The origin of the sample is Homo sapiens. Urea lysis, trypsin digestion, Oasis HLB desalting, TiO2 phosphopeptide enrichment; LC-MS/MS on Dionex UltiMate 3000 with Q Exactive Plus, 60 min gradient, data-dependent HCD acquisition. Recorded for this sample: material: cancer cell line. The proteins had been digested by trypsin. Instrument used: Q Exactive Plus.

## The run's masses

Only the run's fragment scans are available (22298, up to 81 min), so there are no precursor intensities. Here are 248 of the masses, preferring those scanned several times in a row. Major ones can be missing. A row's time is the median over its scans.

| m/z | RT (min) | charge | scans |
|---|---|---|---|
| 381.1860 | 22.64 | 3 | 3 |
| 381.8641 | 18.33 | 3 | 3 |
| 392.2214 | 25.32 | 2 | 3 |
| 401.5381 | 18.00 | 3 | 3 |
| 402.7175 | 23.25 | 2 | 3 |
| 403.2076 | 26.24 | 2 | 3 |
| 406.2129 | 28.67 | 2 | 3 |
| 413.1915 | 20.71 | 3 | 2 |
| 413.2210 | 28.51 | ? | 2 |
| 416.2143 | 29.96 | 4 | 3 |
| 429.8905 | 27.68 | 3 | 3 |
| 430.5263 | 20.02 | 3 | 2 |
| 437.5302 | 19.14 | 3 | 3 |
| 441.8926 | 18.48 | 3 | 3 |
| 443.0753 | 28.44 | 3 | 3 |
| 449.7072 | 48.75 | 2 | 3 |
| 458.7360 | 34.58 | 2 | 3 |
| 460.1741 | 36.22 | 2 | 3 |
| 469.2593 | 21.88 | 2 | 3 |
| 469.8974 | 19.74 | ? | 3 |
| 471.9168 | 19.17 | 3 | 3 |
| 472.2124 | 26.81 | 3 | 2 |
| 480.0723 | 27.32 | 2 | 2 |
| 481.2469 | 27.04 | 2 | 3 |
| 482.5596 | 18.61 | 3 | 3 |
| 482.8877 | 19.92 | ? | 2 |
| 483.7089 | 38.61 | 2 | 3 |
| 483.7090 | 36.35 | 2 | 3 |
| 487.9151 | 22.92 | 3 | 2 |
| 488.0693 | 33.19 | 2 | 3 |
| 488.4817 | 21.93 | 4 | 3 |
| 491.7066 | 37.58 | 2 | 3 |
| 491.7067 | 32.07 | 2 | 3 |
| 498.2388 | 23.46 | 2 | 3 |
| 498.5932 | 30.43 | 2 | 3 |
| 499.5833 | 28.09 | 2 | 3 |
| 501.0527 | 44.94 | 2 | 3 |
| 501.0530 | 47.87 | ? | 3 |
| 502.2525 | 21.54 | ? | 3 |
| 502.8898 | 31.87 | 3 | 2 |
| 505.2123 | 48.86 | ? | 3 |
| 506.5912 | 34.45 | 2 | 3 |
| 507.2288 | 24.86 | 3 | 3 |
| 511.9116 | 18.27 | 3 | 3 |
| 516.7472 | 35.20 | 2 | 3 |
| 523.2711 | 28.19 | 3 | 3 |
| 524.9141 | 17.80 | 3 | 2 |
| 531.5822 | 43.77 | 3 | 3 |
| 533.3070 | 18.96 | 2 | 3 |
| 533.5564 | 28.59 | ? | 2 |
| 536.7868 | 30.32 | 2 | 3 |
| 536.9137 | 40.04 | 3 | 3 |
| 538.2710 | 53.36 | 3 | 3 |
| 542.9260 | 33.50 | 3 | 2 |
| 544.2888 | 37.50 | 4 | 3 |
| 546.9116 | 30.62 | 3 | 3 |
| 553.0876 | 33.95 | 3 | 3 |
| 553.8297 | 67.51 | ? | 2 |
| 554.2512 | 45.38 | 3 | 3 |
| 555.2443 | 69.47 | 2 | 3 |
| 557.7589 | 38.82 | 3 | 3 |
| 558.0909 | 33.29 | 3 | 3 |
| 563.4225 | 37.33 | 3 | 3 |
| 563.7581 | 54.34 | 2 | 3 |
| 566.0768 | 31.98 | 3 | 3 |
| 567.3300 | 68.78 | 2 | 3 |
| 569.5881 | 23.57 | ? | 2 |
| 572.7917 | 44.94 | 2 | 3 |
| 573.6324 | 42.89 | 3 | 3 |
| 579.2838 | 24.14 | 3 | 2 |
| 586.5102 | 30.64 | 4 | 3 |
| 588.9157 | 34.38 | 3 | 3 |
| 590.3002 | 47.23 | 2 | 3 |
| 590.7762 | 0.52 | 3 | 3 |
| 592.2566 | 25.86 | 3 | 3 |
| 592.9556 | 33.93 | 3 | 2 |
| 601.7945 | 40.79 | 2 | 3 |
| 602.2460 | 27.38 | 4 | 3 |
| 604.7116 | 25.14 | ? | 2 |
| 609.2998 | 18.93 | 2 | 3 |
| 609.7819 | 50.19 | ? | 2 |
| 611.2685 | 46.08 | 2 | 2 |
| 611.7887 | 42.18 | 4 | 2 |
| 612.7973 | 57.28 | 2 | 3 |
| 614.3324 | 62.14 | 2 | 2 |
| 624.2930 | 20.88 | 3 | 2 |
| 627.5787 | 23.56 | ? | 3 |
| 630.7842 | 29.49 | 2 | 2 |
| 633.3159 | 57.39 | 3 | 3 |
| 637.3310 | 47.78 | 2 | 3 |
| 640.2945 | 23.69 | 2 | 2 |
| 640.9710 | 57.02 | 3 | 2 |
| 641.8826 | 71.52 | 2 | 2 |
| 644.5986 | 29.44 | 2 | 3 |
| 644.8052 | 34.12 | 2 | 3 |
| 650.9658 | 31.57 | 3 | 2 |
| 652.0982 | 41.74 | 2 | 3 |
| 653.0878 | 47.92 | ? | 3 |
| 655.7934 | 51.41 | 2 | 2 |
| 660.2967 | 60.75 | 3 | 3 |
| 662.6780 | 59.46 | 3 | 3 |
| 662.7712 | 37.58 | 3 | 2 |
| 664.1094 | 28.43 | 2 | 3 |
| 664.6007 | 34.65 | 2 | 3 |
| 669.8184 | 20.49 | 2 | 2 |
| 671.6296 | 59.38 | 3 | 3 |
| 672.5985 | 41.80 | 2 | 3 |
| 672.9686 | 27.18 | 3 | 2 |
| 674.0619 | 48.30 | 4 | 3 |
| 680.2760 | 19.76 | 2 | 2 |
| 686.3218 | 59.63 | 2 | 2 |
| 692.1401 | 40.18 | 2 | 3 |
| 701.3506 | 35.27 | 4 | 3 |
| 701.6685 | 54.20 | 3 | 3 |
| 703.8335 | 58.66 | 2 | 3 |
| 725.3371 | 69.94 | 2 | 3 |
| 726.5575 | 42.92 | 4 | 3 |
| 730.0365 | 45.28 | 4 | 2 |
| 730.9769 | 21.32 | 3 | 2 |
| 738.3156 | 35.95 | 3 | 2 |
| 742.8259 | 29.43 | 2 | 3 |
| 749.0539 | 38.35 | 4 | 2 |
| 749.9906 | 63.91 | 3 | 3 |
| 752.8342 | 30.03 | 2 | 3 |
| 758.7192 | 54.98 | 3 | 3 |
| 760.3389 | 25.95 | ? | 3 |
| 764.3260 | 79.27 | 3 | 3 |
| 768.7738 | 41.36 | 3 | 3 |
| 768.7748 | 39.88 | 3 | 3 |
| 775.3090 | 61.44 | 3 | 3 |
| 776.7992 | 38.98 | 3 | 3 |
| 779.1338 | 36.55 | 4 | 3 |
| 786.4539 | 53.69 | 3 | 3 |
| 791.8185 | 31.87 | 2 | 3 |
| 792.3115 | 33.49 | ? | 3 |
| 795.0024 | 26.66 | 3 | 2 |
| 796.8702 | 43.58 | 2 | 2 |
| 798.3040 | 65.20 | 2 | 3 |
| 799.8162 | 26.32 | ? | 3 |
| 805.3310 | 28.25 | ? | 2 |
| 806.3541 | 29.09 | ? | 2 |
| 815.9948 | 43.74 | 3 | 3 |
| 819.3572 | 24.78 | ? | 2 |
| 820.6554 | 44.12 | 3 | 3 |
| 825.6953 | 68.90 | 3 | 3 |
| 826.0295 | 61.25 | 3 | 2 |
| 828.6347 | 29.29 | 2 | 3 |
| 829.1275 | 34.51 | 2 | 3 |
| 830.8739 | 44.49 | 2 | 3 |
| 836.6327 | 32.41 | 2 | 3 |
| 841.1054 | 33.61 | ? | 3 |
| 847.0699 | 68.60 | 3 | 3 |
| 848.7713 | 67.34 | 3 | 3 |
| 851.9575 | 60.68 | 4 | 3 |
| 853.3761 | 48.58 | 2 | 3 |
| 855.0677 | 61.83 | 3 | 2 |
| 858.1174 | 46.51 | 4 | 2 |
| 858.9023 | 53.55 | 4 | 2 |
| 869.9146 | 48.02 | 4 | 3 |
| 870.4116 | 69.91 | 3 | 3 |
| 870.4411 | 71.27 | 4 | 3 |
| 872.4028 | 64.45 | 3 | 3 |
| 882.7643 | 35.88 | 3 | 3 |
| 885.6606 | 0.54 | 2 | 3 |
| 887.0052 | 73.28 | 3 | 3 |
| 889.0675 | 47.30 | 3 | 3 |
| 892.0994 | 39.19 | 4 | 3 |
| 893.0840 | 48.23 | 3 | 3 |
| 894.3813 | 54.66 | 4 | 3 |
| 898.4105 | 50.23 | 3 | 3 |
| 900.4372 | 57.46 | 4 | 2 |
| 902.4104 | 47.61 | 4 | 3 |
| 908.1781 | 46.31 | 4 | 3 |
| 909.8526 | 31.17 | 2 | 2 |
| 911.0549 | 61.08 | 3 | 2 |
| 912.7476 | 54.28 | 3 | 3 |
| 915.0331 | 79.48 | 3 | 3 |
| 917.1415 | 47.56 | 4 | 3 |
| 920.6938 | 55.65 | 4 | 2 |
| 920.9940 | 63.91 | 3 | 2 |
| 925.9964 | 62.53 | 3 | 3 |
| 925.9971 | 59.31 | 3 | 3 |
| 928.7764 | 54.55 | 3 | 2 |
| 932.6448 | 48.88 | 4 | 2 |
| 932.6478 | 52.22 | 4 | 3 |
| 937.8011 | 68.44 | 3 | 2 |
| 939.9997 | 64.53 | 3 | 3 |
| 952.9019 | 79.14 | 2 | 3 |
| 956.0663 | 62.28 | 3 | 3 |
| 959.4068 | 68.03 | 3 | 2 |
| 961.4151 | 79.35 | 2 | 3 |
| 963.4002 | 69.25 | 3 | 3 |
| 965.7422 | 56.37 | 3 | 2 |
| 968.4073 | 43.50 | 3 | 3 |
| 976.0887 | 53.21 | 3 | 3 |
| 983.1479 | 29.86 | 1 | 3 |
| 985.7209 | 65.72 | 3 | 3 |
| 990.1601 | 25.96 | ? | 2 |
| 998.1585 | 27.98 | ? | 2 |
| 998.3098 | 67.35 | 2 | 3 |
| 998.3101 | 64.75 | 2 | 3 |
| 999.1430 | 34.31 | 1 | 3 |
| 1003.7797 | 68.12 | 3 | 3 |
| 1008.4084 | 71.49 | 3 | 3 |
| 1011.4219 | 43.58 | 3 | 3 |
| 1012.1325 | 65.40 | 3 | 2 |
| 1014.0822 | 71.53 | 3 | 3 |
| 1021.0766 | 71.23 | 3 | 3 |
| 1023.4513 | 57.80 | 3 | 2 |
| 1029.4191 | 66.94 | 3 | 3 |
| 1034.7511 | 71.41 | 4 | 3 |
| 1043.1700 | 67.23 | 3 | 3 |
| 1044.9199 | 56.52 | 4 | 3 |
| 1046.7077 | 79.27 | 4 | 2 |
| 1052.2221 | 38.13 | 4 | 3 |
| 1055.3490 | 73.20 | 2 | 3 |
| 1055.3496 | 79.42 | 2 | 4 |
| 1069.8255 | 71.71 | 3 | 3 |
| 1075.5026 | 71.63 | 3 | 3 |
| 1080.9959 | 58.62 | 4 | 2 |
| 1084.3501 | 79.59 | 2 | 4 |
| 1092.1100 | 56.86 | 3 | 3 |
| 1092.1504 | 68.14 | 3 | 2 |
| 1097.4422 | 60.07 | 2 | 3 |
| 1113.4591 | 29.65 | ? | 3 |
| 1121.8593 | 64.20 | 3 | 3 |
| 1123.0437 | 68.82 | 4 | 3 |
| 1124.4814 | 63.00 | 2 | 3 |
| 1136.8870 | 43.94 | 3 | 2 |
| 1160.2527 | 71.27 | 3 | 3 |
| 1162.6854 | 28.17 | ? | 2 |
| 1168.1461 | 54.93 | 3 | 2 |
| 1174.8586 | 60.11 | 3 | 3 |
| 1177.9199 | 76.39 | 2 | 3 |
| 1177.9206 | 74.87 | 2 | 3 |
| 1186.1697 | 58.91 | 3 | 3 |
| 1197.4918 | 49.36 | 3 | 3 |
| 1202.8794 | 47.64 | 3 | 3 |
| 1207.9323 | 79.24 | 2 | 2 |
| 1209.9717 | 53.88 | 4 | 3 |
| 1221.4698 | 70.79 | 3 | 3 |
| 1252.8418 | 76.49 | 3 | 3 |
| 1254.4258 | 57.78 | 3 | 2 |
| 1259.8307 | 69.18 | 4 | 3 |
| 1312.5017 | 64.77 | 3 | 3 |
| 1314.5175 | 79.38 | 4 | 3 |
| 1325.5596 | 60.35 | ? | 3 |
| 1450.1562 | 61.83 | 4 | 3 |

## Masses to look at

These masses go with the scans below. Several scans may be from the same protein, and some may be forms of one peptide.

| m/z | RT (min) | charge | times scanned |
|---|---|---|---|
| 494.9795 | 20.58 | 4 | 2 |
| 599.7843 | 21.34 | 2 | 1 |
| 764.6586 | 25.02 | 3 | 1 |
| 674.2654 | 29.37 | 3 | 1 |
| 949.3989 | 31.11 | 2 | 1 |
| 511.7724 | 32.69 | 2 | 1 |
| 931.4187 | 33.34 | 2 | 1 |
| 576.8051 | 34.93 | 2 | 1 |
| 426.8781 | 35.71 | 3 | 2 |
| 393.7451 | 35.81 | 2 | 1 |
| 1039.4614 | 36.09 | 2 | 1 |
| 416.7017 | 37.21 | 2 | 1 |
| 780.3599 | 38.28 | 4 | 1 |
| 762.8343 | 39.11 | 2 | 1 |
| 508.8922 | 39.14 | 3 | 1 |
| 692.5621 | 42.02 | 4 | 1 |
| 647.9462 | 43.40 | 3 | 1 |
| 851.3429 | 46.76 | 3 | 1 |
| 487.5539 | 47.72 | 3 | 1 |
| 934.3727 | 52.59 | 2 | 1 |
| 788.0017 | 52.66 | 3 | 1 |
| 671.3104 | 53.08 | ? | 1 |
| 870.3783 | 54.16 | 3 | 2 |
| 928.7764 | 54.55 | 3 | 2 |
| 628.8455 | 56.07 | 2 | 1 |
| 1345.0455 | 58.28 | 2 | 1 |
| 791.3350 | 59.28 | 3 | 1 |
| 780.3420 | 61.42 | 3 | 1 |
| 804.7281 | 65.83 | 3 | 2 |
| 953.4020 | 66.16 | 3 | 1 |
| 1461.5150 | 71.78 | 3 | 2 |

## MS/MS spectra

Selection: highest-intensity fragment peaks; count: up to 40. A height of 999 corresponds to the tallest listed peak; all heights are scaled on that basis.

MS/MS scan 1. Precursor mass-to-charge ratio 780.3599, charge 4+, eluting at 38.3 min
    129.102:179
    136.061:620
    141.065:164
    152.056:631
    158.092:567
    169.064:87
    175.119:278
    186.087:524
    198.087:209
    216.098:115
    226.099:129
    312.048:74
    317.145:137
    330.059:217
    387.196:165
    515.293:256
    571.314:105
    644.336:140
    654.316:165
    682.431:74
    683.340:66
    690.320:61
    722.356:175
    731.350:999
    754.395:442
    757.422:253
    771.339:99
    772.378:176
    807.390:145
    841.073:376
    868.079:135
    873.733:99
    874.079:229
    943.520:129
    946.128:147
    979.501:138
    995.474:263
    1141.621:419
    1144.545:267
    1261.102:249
Candidate sequences:
  NAGSAVTMSDEHANKPAES[+79.9663]PTSVLEKPDR - 90%
Fragment ions: 158.092 a2, 175.119 y1, 186.087 b2, 198.087 int AGS-H2O, 216.098 int AGS, 387.196 y3, 515.293 y4, 571.314 y10^2, 644.336 y5, 754.395 y14-H3PO4^2, 757.422 y6, 873.733 y23^3, 943.520 y8, 979.501 y18-H3PO4^2, 1141.621 y10, 1261.102 y23-H3PO4^2

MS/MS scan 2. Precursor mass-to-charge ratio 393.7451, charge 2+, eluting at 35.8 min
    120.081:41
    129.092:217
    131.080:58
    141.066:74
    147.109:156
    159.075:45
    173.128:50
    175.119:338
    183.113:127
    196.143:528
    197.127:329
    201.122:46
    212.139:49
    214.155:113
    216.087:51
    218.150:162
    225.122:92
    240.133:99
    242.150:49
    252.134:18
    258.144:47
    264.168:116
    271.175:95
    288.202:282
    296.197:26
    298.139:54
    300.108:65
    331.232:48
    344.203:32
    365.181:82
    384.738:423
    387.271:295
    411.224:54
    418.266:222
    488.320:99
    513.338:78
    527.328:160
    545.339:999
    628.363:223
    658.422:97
Candidate sequences:
  QLGSLLR - 99%
Fragment ions: 173.128 int SL-CO, 175.119 y1, 183.113 int SL-H2O, 201.122 int SL, 214.155 a2, 225.122 b2-NH3, 240.133 int LGS-H2O, 242.150 b2, 258.144 int LGS, 264.168 y5-H2O^2, 271.175 a3, 288.202 y2, 384.738 parent-H2O^2, 488.320 y4, 527.328 y5-H2O, 545.339 y5, 658.422 y6

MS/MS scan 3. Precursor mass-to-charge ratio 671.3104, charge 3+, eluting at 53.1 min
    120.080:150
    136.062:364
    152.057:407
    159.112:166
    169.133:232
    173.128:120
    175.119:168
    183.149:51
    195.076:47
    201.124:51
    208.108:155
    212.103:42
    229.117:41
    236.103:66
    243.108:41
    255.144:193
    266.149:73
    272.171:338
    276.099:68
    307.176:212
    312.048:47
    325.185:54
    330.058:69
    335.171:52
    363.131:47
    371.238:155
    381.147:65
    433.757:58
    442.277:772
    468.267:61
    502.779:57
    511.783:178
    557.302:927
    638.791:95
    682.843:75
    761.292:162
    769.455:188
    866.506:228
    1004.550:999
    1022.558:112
Candidate sequences:
  AGM[+15.9949]SSNQSISS[+79.9663]PVLDAVPR - 95%
Fragment ions: 173.128 int SI-CO, 175.119 y1, 201.124 int SI, 212.103 b3-CH4SO, 229.117 int LD, 243.108 int NQ, 255.144 y2-NH3, 272.171 y2, 276.099 b3, 363.131 b4, 371.238 y3, 433.757 y8^2, 442.277 y4, 468.267 y9-H3PO4^2, 511.783 y10-H3PO4^2, 557.302 y5, 761.292 b8-H2O, 769.455 y7, 866.506 y8, 1022.558 y10-H3PO4

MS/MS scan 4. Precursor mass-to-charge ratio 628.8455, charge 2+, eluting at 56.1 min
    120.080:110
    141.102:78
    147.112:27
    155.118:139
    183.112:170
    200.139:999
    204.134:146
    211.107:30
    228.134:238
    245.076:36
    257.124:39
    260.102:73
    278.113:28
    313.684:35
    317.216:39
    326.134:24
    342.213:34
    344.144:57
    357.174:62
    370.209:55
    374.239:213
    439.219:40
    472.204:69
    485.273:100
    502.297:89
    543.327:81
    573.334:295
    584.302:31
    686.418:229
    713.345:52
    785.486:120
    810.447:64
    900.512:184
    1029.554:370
Candidate sequences:
  NIEDVIAQGIGK - 99%
Fragment ions: 147.112 y1, 200.139 a2, 204.134 y2, 211.107 b2-NH3, 228.134 b2, 245.076 int ED, 257.124 int AQG, 317.216 y3, 326.134 int EDV-H2O, 344.144 int EDV, 357.174 b3, 370.209 int IAQG, 374.239 y4, 472.204 b4, 485.273 y5-NH3, 502.297 y5, 573.334 y6, 686.418 y7, 785.486 y8, 900.512 y9, 1029.554 y10

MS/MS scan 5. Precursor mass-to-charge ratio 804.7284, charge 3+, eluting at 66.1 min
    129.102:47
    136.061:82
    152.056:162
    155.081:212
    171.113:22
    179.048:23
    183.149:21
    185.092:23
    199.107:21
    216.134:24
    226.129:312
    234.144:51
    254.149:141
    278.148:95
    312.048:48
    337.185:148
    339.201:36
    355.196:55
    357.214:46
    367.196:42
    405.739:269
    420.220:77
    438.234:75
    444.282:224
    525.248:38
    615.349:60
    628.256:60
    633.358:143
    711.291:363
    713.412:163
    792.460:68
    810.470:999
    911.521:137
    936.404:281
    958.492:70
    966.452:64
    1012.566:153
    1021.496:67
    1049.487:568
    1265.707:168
Candidate sequences:
  T[+79.9663]PPC[+57.0215]C[+57.0215]LPQIPGVTTPPTAPLSK - 90%
Fragment ions: 129.102 y1-H2O, 155.081 int PG, 171.113 int TP-CO, 199.107 int TP, 216.134 y2-H2O, 234.144 y2, 254.149 int PGV, 278.148 b3-H3PO4, 339.201 int LPQ, 355.196 int PGVT, 357.214 y7^2, 367.196 int PPTA, 405.739 y8^2, 444.282 y4, 628.256 int PPC[+57.0215]C[+57.0215]L, 633.358 y13^2, 711.291 b6-H3PO4, 713.412 y7, 792.460 y8-H2O, 810.470 y8, 911.521 y9, 936.404 b8-H3PO4, 1012.566 y10, 1049.487 b9-H3PO4, 1265.707 y13

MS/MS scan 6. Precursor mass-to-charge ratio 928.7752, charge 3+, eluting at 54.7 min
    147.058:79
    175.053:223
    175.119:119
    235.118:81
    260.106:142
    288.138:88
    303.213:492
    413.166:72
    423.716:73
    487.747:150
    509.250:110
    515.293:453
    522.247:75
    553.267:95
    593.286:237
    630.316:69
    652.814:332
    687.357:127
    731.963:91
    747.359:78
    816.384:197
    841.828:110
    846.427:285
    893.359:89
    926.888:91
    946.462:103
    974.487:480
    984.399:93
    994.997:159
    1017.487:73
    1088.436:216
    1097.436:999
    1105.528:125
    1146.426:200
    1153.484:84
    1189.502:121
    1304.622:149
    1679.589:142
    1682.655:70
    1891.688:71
Candidate sequences:
  KKDNGEFSHHDLAPALDTGTTEEDR at M+1 - 15%
  AAPARAGHNGNSTNSNHC[+57.0215]HEAAVLSIK - 10%
  anything else - 75%
Fragment ions for the first candidate: 175.119 y1, 522.247 b9^2, 652.814 y12^2, 1017.487 b19^2, 1304.622 y12

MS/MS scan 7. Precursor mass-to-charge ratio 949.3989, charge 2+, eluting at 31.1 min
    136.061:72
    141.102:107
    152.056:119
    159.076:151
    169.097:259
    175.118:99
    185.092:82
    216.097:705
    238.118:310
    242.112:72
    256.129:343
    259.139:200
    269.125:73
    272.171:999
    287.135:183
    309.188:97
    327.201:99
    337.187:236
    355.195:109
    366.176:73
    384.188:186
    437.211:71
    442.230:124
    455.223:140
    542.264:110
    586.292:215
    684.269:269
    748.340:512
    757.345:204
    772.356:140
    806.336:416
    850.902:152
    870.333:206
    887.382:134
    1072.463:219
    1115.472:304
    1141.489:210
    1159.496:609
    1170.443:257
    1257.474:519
Candidate sequences:
  SAGAPASVSGQDADGSTS[+79.9663]PR - 90%
Fragment ions: 141.102 int AP-CO, 159.076 b2, 169.097 int AP, 175.118 y1, 216.097 b3, 238.118 int PAS-H2O, 256.129 int PAS, 259.139 a4, 269.125 b4-H2O, 272.171 y2, 287.135 b4, 355.195 int PASV, 366.176 b5-H2O, 384.188 b5, 437.211 b6-H2O, 442.230 int PASVS, 455.223 b6, 586.292 y6-H3PO4, 684.269 y6, 757.345 y16-H3PO4^2, 772.356 y8-H3PO4, 806.336 y16^2, 870.333 y8, 887.382 y9-H3PO4, 1072.463 y11-H3PO4, 1159.496 y12-H3PO4, 1170.443 y11, 1257.474 y12

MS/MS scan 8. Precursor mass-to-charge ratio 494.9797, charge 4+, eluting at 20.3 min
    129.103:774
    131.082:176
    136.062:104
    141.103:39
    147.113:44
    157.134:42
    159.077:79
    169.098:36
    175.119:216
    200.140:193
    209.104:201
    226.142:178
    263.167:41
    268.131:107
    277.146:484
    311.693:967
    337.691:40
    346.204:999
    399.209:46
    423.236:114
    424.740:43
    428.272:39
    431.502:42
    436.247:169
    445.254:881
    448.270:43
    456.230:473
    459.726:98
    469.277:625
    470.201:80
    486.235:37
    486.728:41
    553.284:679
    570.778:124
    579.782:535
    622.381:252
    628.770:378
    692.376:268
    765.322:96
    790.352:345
Candidate sequences:
  HASSSPES[+79.9663]PKPAPAPGSHR - 65%
  HASSS[+79.9663]PESPKPAPAPGSHR - 15%
  anything else - 20%
Fragment ions for the first candidate: 175.119 y1, 209.104 b2, 277.146 y5^2, 399.209 y3, 456.230 y4, 470.201 b5, 553.284 y5, 579.782 b12-H3PO4^2, 628.770 b12^2, 765.322 b8-H3PO4

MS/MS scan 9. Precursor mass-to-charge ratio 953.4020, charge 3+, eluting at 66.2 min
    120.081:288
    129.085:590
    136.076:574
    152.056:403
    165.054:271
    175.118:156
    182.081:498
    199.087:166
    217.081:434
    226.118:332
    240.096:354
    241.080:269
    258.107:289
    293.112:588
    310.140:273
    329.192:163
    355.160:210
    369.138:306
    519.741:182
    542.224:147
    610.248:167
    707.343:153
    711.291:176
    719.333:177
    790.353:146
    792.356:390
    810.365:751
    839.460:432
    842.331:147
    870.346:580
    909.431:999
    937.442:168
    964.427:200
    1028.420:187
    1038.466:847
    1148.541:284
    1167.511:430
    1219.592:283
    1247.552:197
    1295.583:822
Candidate sequences:
  DIDHETVVEEQIIGENS[+79.9663]PPDYSEY - 90%
Fragment ions: 136.076 imm. Y, 182.081 y1, 217.081 int SE, 240.096 int EQ-H2O, 258.107 int EQ, 293.112 y2-H2O, 310.140 int PPD, 519.741 b9^2, 610.248 b5, 711.291 b6, 792.356 b7-H2O, 810.365 b7, 870.346 y7, 909.431 b8, 1038.466 b9, 1167.511 b10, 1295.583 b11

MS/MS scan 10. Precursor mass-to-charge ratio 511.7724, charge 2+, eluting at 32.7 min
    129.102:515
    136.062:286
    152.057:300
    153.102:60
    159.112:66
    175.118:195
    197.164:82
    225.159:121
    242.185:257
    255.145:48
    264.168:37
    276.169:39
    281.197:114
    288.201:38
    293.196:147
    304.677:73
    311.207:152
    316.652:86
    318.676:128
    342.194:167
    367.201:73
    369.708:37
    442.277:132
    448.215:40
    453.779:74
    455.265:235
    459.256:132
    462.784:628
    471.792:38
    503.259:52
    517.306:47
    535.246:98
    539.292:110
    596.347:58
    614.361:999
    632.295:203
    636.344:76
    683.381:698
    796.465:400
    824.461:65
Candidate sequences:
  KLS[+79.9663]PTQLR - 99%
Fragment ions: 175.118 y1, 225.159 b2-NH3, 242.185 b2, 288.201 y2, 311.207 b3-H3PO4, 342.194 y6-H3PO4^2, 462.784 parent-H3PO4^2, 503.259 parent-NH3^2, 517.306 y4, 596.347 y5-H2O, 614.361 y5, 683.381 y6-H3PO4, 796.465 y7-H3PO4

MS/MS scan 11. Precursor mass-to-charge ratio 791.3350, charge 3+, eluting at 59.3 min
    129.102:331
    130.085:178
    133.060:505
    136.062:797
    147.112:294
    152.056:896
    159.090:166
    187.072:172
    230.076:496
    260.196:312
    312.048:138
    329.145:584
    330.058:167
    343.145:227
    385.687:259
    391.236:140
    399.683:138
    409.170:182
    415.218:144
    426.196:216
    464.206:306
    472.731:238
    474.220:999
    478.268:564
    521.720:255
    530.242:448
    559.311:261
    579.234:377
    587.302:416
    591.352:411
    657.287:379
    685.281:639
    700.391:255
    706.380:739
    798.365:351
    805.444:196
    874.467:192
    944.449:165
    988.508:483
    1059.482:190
Candidate sequences:
  [-17.0265]-QRS[+79.9663]HILEDDENS[+79.9663]VDISMLK - 99%
Fragment ions: 129.102 y1-H2O, 130.085 y1-NH3, 147.112 y1, 260.196 y2, 343.145 b5^2, 391.236 y3, 399.683 b6^2, 415.218 b7-H3PO4^2, 464.206 b7^2, 472.731 b8-H3PO4^2, 474.220 b4-H3PO4, 478.268 y4, 521.720 b8^2, 530.242 b9-H3PO4^2, 579.234 b9^2, 587.302 b5-H3PO4, 591.352 y5, 657.287 a5, 685.281 b5, 700.391 b6-H3PO4, 706.380 y6, 798.365 b6, 805.444 y7, 874.467 y8-H3PO4, 944.449 b8-H3PO4, 988.508 y9-H3PO4, 1059.482 b9-H3PO4

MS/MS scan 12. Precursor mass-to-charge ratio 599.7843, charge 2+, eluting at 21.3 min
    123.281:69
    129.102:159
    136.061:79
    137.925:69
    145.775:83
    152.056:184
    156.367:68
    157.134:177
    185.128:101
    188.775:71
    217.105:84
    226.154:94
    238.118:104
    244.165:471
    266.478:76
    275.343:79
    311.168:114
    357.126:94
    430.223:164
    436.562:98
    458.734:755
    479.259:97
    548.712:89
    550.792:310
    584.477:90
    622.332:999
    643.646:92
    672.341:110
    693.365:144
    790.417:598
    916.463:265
Candidate sequences:
  LAGS[+79.9663]PAPSGHPK - 99%
Fragment ions: 129.102 y1-H2O, 157.134 a2, 185.128 b2, 226.154 y2-H2O, 244.165 y2, 311.168 b4-H3PO4, 430.223 y9-H3PO4^2, 458.734 y10-H3PO4^2, 479.259 b6-H3PO4, 550.792 parent-H3PO4^2, 622.332 y6, 693.365 y7, 790.417 y8, 916.463 y10-H3PO4

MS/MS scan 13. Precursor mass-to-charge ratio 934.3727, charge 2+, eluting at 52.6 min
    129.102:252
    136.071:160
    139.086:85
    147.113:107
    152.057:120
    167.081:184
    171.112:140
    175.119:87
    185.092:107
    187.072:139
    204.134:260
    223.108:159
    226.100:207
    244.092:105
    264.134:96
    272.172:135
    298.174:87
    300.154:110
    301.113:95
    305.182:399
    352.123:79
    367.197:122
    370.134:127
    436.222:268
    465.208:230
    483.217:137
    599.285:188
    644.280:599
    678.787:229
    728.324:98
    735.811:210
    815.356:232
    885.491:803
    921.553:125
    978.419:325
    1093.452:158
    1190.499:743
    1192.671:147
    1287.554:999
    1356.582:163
Candidate sequences:
  IGENS[+79.9663]PPDYSEYMTGK - 99%
Fragment ions: 129.102 y1-H2O, 147.113 y1, 171.112 b2, 187.072 int GE, 204.134 y2, 244.092 int EN, 300.154 b3, 301.113 int GEN, 305.182 y3, 436.222 y4, 483.217 b5-H3PO4, 599.285 y5, 644.280 y11^2, 678.787 y12-H3PO4^2, 728.324 y6, 735.811 y13-H3PO4^2, 815.356 y7, 978.419 y8, 1093.452 y9, 1190.499 y10, 1287.554 y11, 1356.582 y12-H3PO4

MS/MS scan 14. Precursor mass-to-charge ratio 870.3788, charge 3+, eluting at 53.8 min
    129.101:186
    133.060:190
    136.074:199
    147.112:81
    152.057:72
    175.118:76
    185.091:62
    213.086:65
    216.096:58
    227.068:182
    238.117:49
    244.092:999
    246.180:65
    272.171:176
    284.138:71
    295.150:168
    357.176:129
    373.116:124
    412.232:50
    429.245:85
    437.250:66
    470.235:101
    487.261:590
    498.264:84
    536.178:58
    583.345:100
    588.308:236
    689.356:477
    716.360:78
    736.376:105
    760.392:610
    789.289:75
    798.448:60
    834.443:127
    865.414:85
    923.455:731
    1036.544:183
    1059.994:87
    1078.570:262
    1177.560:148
Candidate sequences:
  DQLPDC[+57.0215]YSTT[+79.9663]PGGTLYATTPGGTR - 75%
  DQLPDC[+57.0215]YSTTPGGT[+79.9663]LYATTPGGTR - 5%
  anything else - 20%
Fragment ions for the first candidate: 136.074 imm. Y, 175.118 y1, 185.091 int PD-CO, 213.086 int PD, 216.096 a2, 227.068 b2-NH3, 244.092 b2, 357.176 b3, 373.116 int PDC[+57.0215], 470.235 y5-NH3, 487.261 y5, 536.178 int PDC[+57.0215]Y, 588.308 y6, 689.356 y7, 716.360 y15-H3PO4^2, 760.392 y8, 923.455 y9, 1036.544 y10

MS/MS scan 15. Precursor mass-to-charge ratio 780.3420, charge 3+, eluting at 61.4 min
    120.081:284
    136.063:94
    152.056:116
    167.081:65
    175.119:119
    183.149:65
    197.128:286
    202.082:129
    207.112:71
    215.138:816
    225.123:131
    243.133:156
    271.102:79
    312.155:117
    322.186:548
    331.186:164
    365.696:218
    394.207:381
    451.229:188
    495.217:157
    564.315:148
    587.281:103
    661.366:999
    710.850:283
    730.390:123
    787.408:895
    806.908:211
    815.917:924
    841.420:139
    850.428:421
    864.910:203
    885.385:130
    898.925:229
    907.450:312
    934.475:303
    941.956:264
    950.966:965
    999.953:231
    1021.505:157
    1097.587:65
Candidate sequences:
  ELSNS[+79.9663]PLRENSFGS[+79.9663]PLEFR - 90%
  ELS[+79.9663]NSPLRENSFGS[+79.9663]PLEFR - 10%
Fragment ions for the first candidate: 120.081 imm. F, 175.119 y1, 202.082 int SN, 215.138 a2, 225.123 b2-H2O, 243.133 b2, 312.155 b3-H2O, 322.186 y2, 331.186 y5^2, 365.696 y6-H3PO4^2, 394.207 y7-H3PO4^2, 451.229 y3, 564.315 y4, 661.366 y5, 710.850 y12-H3PO4^2, 730.390 y6-H3PO4, 787.408 y7-H3PO4, 815.917 y14-H3PO4^2, 864.910 y14^2, 885.385 y7, 934.475 y8-H3PO4, 999.953 y17-H3PO4^2, 1021.505 y9-H3PO4

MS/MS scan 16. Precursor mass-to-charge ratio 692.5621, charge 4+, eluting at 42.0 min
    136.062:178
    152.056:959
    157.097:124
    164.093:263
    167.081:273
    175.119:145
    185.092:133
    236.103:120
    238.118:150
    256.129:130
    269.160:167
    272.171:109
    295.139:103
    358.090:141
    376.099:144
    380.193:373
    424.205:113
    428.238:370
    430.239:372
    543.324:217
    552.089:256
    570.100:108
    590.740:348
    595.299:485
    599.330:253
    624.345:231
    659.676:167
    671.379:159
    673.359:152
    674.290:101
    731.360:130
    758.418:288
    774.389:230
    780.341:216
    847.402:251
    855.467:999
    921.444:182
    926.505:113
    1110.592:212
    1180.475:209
Candidate sequences:
  S[+79.9663]PS[+79.9663]PPTQHTGQPPGQPSAPSQLSAPR - 45%
  SPS[+79.9663]PPTQHT[+79.9663]GQPPGQPSAPSQLSAPR - 15%
  SPS[+79.9663]PPT[+79.9663]QHTGQPPGQPSAPSQLSAPR - 10%
  S[+79.9663]PSPPTQHT[+79.9663]GQPPGQPSAPSQLSAPR - 5%
  anything else - 25%
Fragment ions for the first candidate: 157.097 int PS-CO, 167.081 b2-H3PO4, 175.119 y1, 185.092 int PS, 238.118 int PSA-H2O, 256.129 int PSA, 272.171 y2, 380.193 int GQPP, 428.238 y8^2, 430.239 y4, 543.324 y5, 590.740 b11-H3PO4^2, 671.379 y6, 758.418 y7, 780.341 b15-H3PO4^2, 855.467 y8, 926.505 y9, 1110.592 y11, 1180.475 b11-H3PO4

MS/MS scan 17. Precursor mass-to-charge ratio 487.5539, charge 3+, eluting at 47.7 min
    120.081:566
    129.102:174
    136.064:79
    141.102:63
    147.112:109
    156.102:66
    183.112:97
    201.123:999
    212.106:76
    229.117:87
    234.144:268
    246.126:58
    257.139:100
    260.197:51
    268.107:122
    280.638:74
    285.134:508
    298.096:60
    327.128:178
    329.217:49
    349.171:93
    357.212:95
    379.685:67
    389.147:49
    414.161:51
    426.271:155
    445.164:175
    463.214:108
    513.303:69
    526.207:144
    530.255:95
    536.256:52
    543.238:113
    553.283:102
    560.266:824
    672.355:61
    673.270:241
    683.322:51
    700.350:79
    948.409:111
Candidate sequences:
  DLFHC[+57.0215]IDPNDSK - 99%
Fragment ions: 120.081 imm. F, 129.102 y1-H2O, 147.112 y1, 201.123 a2, 229.117 b2, 234.144 y2, 257.139 int FH-CO, 280.638 y5^2, 285.134 int FH, 298.096 int HC[+57.0215], 327.128 int DPN, 349.171 y3, 389.147 int C[+57.0215]ID, 414.161 int PNDS, 445.164 int FHC[+57.0215], 463.214 y4, 526.207 int HC[+57.0215]ID, 543.238 y9^2, 560.266 y5, 673.270 b5, 948.409 y8

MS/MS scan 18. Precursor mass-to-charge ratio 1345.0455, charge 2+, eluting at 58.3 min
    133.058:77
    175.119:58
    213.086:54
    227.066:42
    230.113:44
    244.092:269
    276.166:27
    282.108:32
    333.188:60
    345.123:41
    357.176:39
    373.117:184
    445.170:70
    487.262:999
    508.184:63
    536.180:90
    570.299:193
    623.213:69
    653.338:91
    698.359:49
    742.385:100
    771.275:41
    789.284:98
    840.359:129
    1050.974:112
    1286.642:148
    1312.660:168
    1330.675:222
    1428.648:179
Candidate sequences:
  DQLPDC[+57.0215]YSTT[+79.9663]PGGTLYATT[+79.9663]PGGTR - 30%
  DQLPDC[+57.0215]YS[+79.9663]TTPGGTLYATT[+79.9663]PGGTR - 30%
  DQLPDC[+57.0215]Y[+79.9663]STTPGGTLYATT[+79.9663]PGGTR - 20%
  DQLPDC[+57.0215]YST[+79.9663]TPGGTLYATT[+79.9663]PGGTR - 5%
Fragment ions for the first candidate: 175.119 y1, 213.086 int PD, 227.066 b2-NH3, 244.092 b2, 276.166 y2, 333.188 y3, 357.176 b3, 373.117 int PDC[+57.0215], 487.262 y5, 536.180 int PDC[+57.0215]Y, 570.299 y6-H3PO4, 623.213 int PDC[+57.0215]YS, 742.385 y8-H3PO4, 840.359 y8, 1330.675 y14-H3PO4, 1428.648 y14

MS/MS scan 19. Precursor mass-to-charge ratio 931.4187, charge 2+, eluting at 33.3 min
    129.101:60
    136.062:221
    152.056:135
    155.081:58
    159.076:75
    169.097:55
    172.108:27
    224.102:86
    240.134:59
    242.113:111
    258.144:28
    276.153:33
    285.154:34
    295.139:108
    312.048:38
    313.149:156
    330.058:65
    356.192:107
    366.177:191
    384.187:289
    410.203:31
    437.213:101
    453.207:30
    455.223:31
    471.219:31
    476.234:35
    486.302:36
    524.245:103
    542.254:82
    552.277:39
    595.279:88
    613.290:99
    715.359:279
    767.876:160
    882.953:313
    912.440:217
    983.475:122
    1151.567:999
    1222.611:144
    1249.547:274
Candidate sequences:
  SAAPGSAAPAAGS[+79.9663]APAAAEEK - 99%
Fragment ions: 129.101 y1-H2O, 155.081 int PG, 159.076 b2, 169.097 int AP, 224.102 int PGS-H2O, 240.134 int AAP, 242.113 int PGS, 258.144 y2-H2O, 276.153 y2, 313.149 int APGS, 356.192 a5, 366.177 b5-H2O, 384.187 b5, 453.207 b6-H2O, 471.219 b6, 476.234 y4, 524.245 b7-H2O, 542.254 b7, 595.279 b8-H2O, 613.290 b8, 715.359 y7, 767.876 y18-H3PO4^2, 912.440 y10-H3PO4, 983.475 y11-H3PO4, 1151.567 y13-H3PO4, 1222.611 y14-H3PO4, 1249.547 y13

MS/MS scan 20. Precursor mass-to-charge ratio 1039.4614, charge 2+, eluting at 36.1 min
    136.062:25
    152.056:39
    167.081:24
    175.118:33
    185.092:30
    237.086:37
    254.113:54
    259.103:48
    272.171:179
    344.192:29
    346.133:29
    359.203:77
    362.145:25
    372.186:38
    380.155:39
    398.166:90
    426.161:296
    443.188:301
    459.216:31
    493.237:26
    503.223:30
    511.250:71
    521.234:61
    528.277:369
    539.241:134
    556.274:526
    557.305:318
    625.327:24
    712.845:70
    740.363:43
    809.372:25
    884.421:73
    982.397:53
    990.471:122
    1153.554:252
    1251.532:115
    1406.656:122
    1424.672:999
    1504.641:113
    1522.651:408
Candidate sequences:
  PSSGNIPSSPTASGGGS[+79.9663]PTSPR - 80%
  PSSGNIPSSPTAS[+79.9663]GGGSPTSPR - 10%
Fragment ions for the first candidate: 167.081 b2-H2O, 175.118 y1, 185.092 b2, 254.113 b3-H2O, 259.103 int SGN, 272.171 y2, 346.133 int SSGN, 359.203 y3, 372.186 int SGNI, 426.161 b5-NH3, 443.188 b5, 528.277 a6, 539.241 b6-NH3, 556.274 b6, 557.305 y5, 712.845 y16-H3PO4^2, 740.363 b8, 809.372 b9-H2O, 884.421 y10-H3PO4, 982.397 y10, 990.471 parent-H3PO4^2, 1153.554 y13-H3PO4, 1251.532 y13, 1424.672 y16-H3PO4, 1504.641 y16-H2O, 1522.651 y16

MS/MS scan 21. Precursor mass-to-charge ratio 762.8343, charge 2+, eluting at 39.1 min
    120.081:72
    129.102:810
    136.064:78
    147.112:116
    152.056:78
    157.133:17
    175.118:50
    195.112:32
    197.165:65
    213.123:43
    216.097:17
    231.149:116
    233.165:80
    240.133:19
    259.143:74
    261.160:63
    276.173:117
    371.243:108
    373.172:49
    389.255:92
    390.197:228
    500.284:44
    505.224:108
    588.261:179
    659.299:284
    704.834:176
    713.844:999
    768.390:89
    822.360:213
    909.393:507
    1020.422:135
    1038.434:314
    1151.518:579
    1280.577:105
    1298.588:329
Candidate sequences:
  KFLESYAT[+79.9663]DNEK - 99%
Fragment ions: 120.081 imm. F, 129.102 y1-H2O, 147.112 y1, 233.165 int FL-CO, 259.143 b2-NH3, 261.160 int FL, 276.173 b2, 371.243 b3-H2O, 373.172 y3-NH3, 389.255 b3, 390.197 y3, 500.284 b4-H2O, 505.224 y4, 588.261 y5-H3PO4, 659.299 y6-H3PO4, 713.844 parent-H3PO4^2, 768.390 b6, 822.360 y7-H3PO4, 909.393 y8-H3PO4, 1038.434 y9-H3PO4, 1280.577 b11-H3PO4, 1298.588 y11-H3PO4

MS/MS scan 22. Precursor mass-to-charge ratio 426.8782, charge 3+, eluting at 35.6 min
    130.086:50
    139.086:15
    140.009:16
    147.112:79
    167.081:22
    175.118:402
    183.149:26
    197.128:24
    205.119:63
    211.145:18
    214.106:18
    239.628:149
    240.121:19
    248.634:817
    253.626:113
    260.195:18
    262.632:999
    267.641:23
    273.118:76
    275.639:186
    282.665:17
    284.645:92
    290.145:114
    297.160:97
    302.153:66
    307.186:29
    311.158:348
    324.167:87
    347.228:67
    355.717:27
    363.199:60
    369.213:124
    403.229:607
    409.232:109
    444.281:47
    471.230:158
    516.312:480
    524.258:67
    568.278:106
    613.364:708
Candidate sequences:
  SGRTS[+79.9663]PPLLDR - 75%
  SGRT[+79.9663]SPPLLDR - 15%
  S[+79.9663]GRTSPPLLDR - 10%
Fragment ions for the first candidate: 175.118 y1, 183.149 int PL-CO, 211.145 int PL, 273.118 y2-NH3, 284.645 b6-H3PO4^2, 290.145 y2, 307.186 y5^2, 403.229 y3, 471.230 b5-H3PO4, 516.312 y4, 568.278 b6-H3PO4, 613.364 y5

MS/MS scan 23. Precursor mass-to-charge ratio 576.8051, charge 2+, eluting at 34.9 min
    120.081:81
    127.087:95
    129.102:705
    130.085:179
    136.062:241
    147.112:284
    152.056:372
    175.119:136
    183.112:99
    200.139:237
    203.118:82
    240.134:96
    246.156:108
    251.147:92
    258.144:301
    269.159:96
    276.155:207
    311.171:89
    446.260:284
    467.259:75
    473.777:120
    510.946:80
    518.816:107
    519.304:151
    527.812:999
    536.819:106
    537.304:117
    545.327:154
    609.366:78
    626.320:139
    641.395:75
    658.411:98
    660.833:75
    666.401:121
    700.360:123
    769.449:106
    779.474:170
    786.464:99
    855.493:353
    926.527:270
Candidate sequences:
  KAS[+79.9663]QLVGIEK - 99%
Fragment ions: 129.102 y1-H2O, 130.085 y1-NH3, 147.112 y1, 183.112 b2-NH3, 200.139 b2, 258.144 y2-H2O, 269.159 b3-H3PO4, 276.155 y2, 446.260 y4, 527.812 parent-H3PO4^2, 545.327 y5, 609.366 b6-H3PO4, 658.411 y6, 769.449 y7-NH3, 779.474 b8-H3PO4, 786.464 y7, 855.493 y8-H3PO4, 926.527 y9-H3PO4

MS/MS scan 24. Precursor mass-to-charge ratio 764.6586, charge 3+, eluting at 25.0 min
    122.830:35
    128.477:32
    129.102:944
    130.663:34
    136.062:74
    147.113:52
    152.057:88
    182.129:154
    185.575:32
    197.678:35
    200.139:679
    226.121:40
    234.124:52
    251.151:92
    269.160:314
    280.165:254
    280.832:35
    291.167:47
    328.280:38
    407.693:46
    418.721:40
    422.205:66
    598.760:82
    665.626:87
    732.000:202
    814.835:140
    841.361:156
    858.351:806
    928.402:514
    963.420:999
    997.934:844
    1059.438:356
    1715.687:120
Candidate sequences:
  AKS[+79.9663]PISSGSGGSHMSGTSSSSGMK - 90%
Fragment ions: 129.102 y1-H2O, 147.113 y1, 182.129 b2-H2O, 200.139 b2, 269.160 b3-H3PO4, 422.205 y4, 598.760 y12^2, 732.000 parent-H3PO4^3, 814.835 y18^2, 858.351 y19^2, 928.402 y10, 963.420 y21^2, 997.934 y22-H3PO4^2, 1059.438 y11, 1715.687 y19

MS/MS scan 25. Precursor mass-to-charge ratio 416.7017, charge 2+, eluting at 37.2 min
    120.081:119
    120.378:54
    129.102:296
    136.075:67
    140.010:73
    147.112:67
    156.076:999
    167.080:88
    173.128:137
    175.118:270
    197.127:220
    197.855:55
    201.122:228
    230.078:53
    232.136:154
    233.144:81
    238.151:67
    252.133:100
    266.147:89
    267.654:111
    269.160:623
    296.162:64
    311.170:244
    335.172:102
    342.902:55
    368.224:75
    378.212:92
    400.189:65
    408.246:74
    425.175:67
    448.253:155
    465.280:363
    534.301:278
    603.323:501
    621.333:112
Candidate sequences:
  LSS[+79.9663]PVLH - 98%
Fragment ions: 156.076 y1, 173.128 a2, 197.127 int PV, 201.122 b2, 233.144 y4^2, 267.654 y5-H3PO4^2, 269.160 y2, 311.170 y6-H3PO4^2, 368.224 y3, 465.280 y4, 534.301 y5-H3PO4, 621.333 y6-H3PO4

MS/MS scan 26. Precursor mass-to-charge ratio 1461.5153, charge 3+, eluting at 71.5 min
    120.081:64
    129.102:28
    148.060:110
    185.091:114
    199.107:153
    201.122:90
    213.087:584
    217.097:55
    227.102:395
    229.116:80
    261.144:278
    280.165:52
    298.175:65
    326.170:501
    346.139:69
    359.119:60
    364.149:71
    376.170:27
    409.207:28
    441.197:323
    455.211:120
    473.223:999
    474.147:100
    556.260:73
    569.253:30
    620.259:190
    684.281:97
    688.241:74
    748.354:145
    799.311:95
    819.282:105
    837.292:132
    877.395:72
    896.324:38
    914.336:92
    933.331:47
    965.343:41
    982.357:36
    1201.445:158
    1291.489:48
Candidate sequences:
  FSEMMNNMGGDEDVDLPEVDGADDDS[+79.9663]QDS[+79.9663]DDEKM[+15.9949]PDLE - 55%
  FS[+79.9663]EMMNNMGGDEDVDLPEVDGADDDSQDS[+79.9663]DDEKM[+15.9949]PDLE - 5%
  anything else - 40%
Fragment ions for the first candidate: 120.081 imm. F, 148.060 y1, 185.091 int PD-CO, 199.107 int PE-CO, 201.122 int DL-CO, 213.087 int PD, 217.097 b2-H2O, 227.102 int PE, 229.116 int DL, 261.144 y2, 326.170 int DLP, 346.139 b3-H2O, 359.119 int GGDE, 364.149 b3, 376.170 y3, 441.197 int PEVD, 455.211 y4-H2O, 473.223 y4, 556.260 y5-CH4SO, 569.253 int PEVDGA, 620.259 y5, 748.354 y6, 837.292 b7-NH3, 877.395 y7, 1291.489 y11-H3PO4

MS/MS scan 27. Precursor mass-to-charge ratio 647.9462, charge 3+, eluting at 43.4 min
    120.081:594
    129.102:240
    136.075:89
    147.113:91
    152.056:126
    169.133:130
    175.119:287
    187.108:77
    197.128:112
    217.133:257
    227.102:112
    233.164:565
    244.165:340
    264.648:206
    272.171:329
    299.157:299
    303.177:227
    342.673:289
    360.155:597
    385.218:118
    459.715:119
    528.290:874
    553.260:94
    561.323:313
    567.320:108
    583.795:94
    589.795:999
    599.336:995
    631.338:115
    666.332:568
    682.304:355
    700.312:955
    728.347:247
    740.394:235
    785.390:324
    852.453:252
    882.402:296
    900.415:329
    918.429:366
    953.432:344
Candidate sequences:
  VPEASSEPFDTSS[+79.9663]PQAGR - 90%
Fragment ions: 120.081 imm. F, 169.133 a2, 175.119 y1, 197.128 b2, 264.648 y5^2, 299.157 y6-H3PO4^2, 303.177 y3, 342.673 y7-H3PO4^2, 360.155 int PFD, 528.290 y5, 553.260 b6-H2O, 682.304 b7-H2O, 700.312 b7, 785.390 y8-H3PO4, 900.415 y9-H3PO4

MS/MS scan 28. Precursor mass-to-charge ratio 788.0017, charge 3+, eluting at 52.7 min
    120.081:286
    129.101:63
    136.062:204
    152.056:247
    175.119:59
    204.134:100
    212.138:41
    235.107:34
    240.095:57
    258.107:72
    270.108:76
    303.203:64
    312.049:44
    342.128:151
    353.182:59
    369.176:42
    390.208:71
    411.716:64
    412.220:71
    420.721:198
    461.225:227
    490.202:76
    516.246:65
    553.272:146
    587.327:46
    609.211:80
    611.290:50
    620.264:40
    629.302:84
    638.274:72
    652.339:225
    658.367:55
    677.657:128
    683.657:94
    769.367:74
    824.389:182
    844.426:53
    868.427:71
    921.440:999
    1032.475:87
Candidate sequences:
  EQISS[+79.9663]EPEDFAQPGDVYSQR - 50%
  EQIS[+79.9663]SEPEDFAQPGDVYSQR - 40%
Fragment ions for the first candidate: 120.081 imm. F, 175.119 y1, 240.095 b2-H2O, 258.107 b2, 270.108 int PGD, 342.128 int PED, 353.182 b3-H2O, 369.176 int PGDV, 390.208 y3, 461.225 y8^2, 516.246 y9-H2O^2, 553.272 y4, 652.339 y5, 824.389 y7, 921.440 y8, 1032.475 y9-NH3

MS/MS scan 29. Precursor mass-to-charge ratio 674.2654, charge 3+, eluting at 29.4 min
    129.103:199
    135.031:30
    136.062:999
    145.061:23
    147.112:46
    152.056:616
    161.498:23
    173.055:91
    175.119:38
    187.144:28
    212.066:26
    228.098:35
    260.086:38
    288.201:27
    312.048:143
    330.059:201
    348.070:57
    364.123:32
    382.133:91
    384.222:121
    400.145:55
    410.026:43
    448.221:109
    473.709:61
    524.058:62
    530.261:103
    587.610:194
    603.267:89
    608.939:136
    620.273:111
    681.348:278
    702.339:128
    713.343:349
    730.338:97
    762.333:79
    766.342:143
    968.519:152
Candidate sequences:
  DGSGT[+79.9663]PSRHS[+79.9663]LSGSSPGM[+15.9949]K - 40%
  DGSGT[+79.9663]PS[+79.9663]RHSLSGSSPGM[+15.9949]K - 30%
  DGSGT[+79.9663]PSRHSLSGSS[+79.9663]PGM[+15.9949]K - 10%
  anything else - 20%
Fragment ions for the first candidate: 129.103 y1-H2O, 145.061 a2, 147.112 y1, 173.055 b2, 260.086 b3, 384.222 y4-CH4SO, 400.145 b5-H3PO4, 448.221 y4, 702.339 y8-CH4SO, 713.343 y14-H3PO4^2, 730.338 y14-CH4SO^2, 762.333 y14^2, 766.342 y8

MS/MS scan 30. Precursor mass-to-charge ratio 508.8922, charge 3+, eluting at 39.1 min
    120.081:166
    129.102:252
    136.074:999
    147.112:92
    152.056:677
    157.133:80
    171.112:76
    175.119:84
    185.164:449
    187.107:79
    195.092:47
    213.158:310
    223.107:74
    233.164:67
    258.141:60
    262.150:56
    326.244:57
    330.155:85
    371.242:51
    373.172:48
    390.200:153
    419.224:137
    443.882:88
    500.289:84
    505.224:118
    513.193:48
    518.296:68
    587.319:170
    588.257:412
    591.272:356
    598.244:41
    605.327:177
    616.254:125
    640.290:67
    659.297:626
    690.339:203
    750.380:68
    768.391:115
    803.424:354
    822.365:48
The same neutral mass as scan 21, in a different charge state and at about the same time. The peaks in common include that scan's b6, y1, y3 and y4.
Candidate sequences:
  KFLESYAT[+79.9663]DNEK - 99%
Fragment ions: 120.081 imm. F, 129.102 y1-H2O, 136.074 imm. Y, 147.112 y1, 258.141 y2-H2O, 330.155 y6-H3PO4^2, 371.242 b3-H2O, 373.172 y3-NH3, 390.200 y3, 500.289 b4-H2O, 505.224 y4, 518.296 b4, 587.319 b5-H2O, 588.257 y5-H3PO4, 605.327 b5, 616.254 b10-H2O^2, 659.297 y6-H3PO4, 750.380 b6-H2O, 768.391 b6, 822.365 y7-H3PO4

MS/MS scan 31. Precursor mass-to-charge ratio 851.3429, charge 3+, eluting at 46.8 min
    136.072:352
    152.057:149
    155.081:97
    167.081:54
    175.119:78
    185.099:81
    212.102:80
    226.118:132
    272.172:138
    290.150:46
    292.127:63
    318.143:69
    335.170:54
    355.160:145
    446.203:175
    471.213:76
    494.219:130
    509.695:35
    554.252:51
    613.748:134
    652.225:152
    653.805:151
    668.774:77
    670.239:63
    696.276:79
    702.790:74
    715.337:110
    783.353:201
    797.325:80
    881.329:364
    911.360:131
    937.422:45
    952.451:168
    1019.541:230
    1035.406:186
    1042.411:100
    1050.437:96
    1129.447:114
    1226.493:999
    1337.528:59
Candidate sequences:
  RNS[+79.9663]MTPNPGYQPSMNTSDMMGR - 95%
  RNSMT[+79.9663]PNPGYQPSMNTSDMMGR - 5%
Fragment ions for the first candidate: 155.081 int PG, 175.119 y1, 212.102 int PN, 226.118 int QP, 292.127 int YQ, 318.143 int PGY, 446.203 int PGYQ, 471.213 b4-H3PO4, 494.219 y4, 509.695 b9-NH3^2, 613.748 y11^2, 652.225 b5-H2O, 668.774 y12-H2O^2, 670.239 b5, 696.276 y6, 783.353 b7-H3PO4, 797.325 y7, 881.329 b7, 911.360 y8, 937.422 b9-H3PO4, 1035.406 b9, 1042.411 y9, 1129.447 y10, 1226.493 y11, 1337.528 y12-NH3

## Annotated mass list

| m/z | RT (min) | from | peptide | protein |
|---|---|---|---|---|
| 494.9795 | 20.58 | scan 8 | HASSSPES[+79.9663]PKPAPAPGSHR (site uncertain) | SRRM2 |
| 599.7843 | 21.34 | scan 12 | LAGS[+79.9663]PAPSGHPK | OGFR |
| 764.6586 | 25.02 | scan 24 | AKS[+79.9663]PISSGSGGSHMSGTSSSSGMK | MED1 |
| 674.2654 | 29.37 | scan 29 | DGSGT[+79.9663]PSRHS[+79.9663]LSGSSPGM[+15.9949]K (only a guess) | SRRM2, if the peptide is right |
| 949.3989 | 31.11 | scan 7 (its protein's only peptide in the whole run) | SAGAPASVSGQDADGSTS[+79.9663]PR | MATK (rests on one peptide) |
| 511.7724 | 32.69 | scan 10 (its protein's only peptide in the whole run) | KLS[+79.9663]PTQLR | TIMELESS (rests on one peptide) |
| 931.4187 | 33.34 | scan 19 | SAAPGSAAPAAGS[+79.9663]APAAAEEK | RPLP2 |
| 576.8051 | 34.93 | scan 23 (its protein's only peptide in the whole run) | KAS[+79.9663]QLVGIEK | UBE2T (rests on one peptide) |
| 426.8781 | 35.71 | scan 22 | SGRTS[+79.9663]PPLLDR (site uncertain) | SRRM2 |
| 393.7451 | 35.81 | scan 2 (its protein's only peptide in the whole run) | QLGSLLR | PEAK3 (or a close relative) (rests on one peptide) |
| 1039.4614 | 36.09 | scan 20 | PSSGNIPSSPTASGGGS[+79.9663]PTSPR (site uncertain) | BIN2 |
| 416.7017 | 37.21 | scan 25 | LSS[+79.9663]PVLH | DBN1 |
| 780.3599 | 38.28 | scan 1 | NAGSAVTMSDEHANKPAES[+79.9663]PTSVLEKPDR | ZNF407 |
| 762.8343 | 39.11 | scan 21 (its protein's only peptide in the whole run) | KFLESYAT[+79.9663]DNEK | UPF3B (rests on one peptide) |
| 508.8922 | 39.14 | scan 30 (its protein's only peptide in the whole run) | KFLESYAT[+79.9663]DNEK | UPF3B (rests on one peptide) |
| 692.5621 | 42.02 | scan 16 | S[+79.9663]PS[+79.9663]PPTQHTGQPPGQPSAPSQLSAPR (only a guess) | ARHGAP17, if the peptide is right |
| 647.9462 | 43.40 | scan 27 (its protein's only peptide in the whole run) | VPEASSEPFDTSS[+79.9663]PQAGR | ZHX3 (rests on one peptide) |
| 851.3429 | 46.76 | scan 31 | RNS[+79.9663]MTPNPGYQPSMNTSDMMGR (site uncertain) | ARID1A |
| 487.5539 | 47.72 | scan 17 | DLFHC[+57.0215]IDPNDSK | PTGES3 |
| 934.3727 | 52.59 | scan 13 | IGENS[+79.9663]PPDYSEYMTGK | YY1 |
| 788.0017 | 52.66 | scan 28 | EQISS[+79.9663]EPEDFAQPGDVYSQR (site uncertain) | ZNF407 |
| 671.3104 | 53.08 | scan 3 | AGM[+15.9949]SSNQSISS[+79.9663]PVLDAVPR | SRRM2 |
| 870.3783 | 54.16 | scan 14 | DQLPDC[+57.0215]YSTT[+79.9663]PGGTLYATTPGGTR (uncertain) | EIF4EBP3, if the peptide is right |
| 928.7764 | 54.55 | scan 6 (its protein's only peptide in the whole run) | KKDNGEFSHHDLAPALDTGTTEEDR at M+1 (only a guess) | NUP107, if the peptide is right (rests on one peptide) |
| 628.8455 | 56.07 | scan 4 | NIEDVIAQGIGK | RPLP2 |
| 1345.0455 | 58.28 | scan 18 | DQLPDC[+57.0215]YSTT[+79.9663]PGGTLYATT[+79.9663]PGGTR (site uncertain) | EIF4EBP3 |
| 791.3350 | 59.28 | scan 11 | [-17.0265]-QRS[+79.9663]HILEDDENS[+79.9663]VDISMLK | WDHD1 |
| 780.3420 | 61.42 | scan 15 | ELSNS[+79.9663]PLRENSFGS[+79.9663]PLEFR (site uncertain) | SRRM2 |
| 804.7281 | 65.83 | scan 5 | T[+79.9663]PPC[+57.0215]C[+57.0215]LPQIPGVTTPPTAPLSK | EIF4EBP3 |
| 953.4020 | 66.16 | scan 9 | DIDHETVVEEQIIGENS[+79.9663]PPDYSEY | YY1 |
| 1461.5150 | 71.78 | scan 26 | FSEMMNNMGGDEDVDLPEVDGADDDS[+79.9663]QDS[+79.9663]DDEKM[+15.9949]PDLE (uncertain) | PTGES3, if the peptide is right |

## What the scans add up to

- Scans 1 and 28: 2 peptides of Zinc finger protein 407 (ZNF407, Q9C0G0). These scans cover residues 934-962 and 990-1009 of its 2248 residues.
- Scans 3, 8, 15 and 22: 4 peptides of Serine/arginine repetitive matrix protein 2 (SRRM2, Q9UQ35). These scans cover residues 433-451, 1316-1334, 1394-1412 and 2394-2404 of its 2752 residues. Scan 29 may belong here too.
- Scans 4 and 19: 2 peptides of Large ribosomal subunit protein P2 (RPLP2, P05387). These scans cover residues 50-61 and 74-94 of its 115 residues.
- Scans 5 and 18: 2 peptides of Eukaryotic translation initiation factor 4E-binding protein 3 (EIF4EBP3, O60516). These scans cover residues 14-37 and 56-77 of its 100 residues. Scan 14 may belong here too.
- Scans 9 and 13: 2 peptides of Transcriptional repressor protein YY1 (YY1, P25490). These scans cover residues 231-258 of its 414 residues.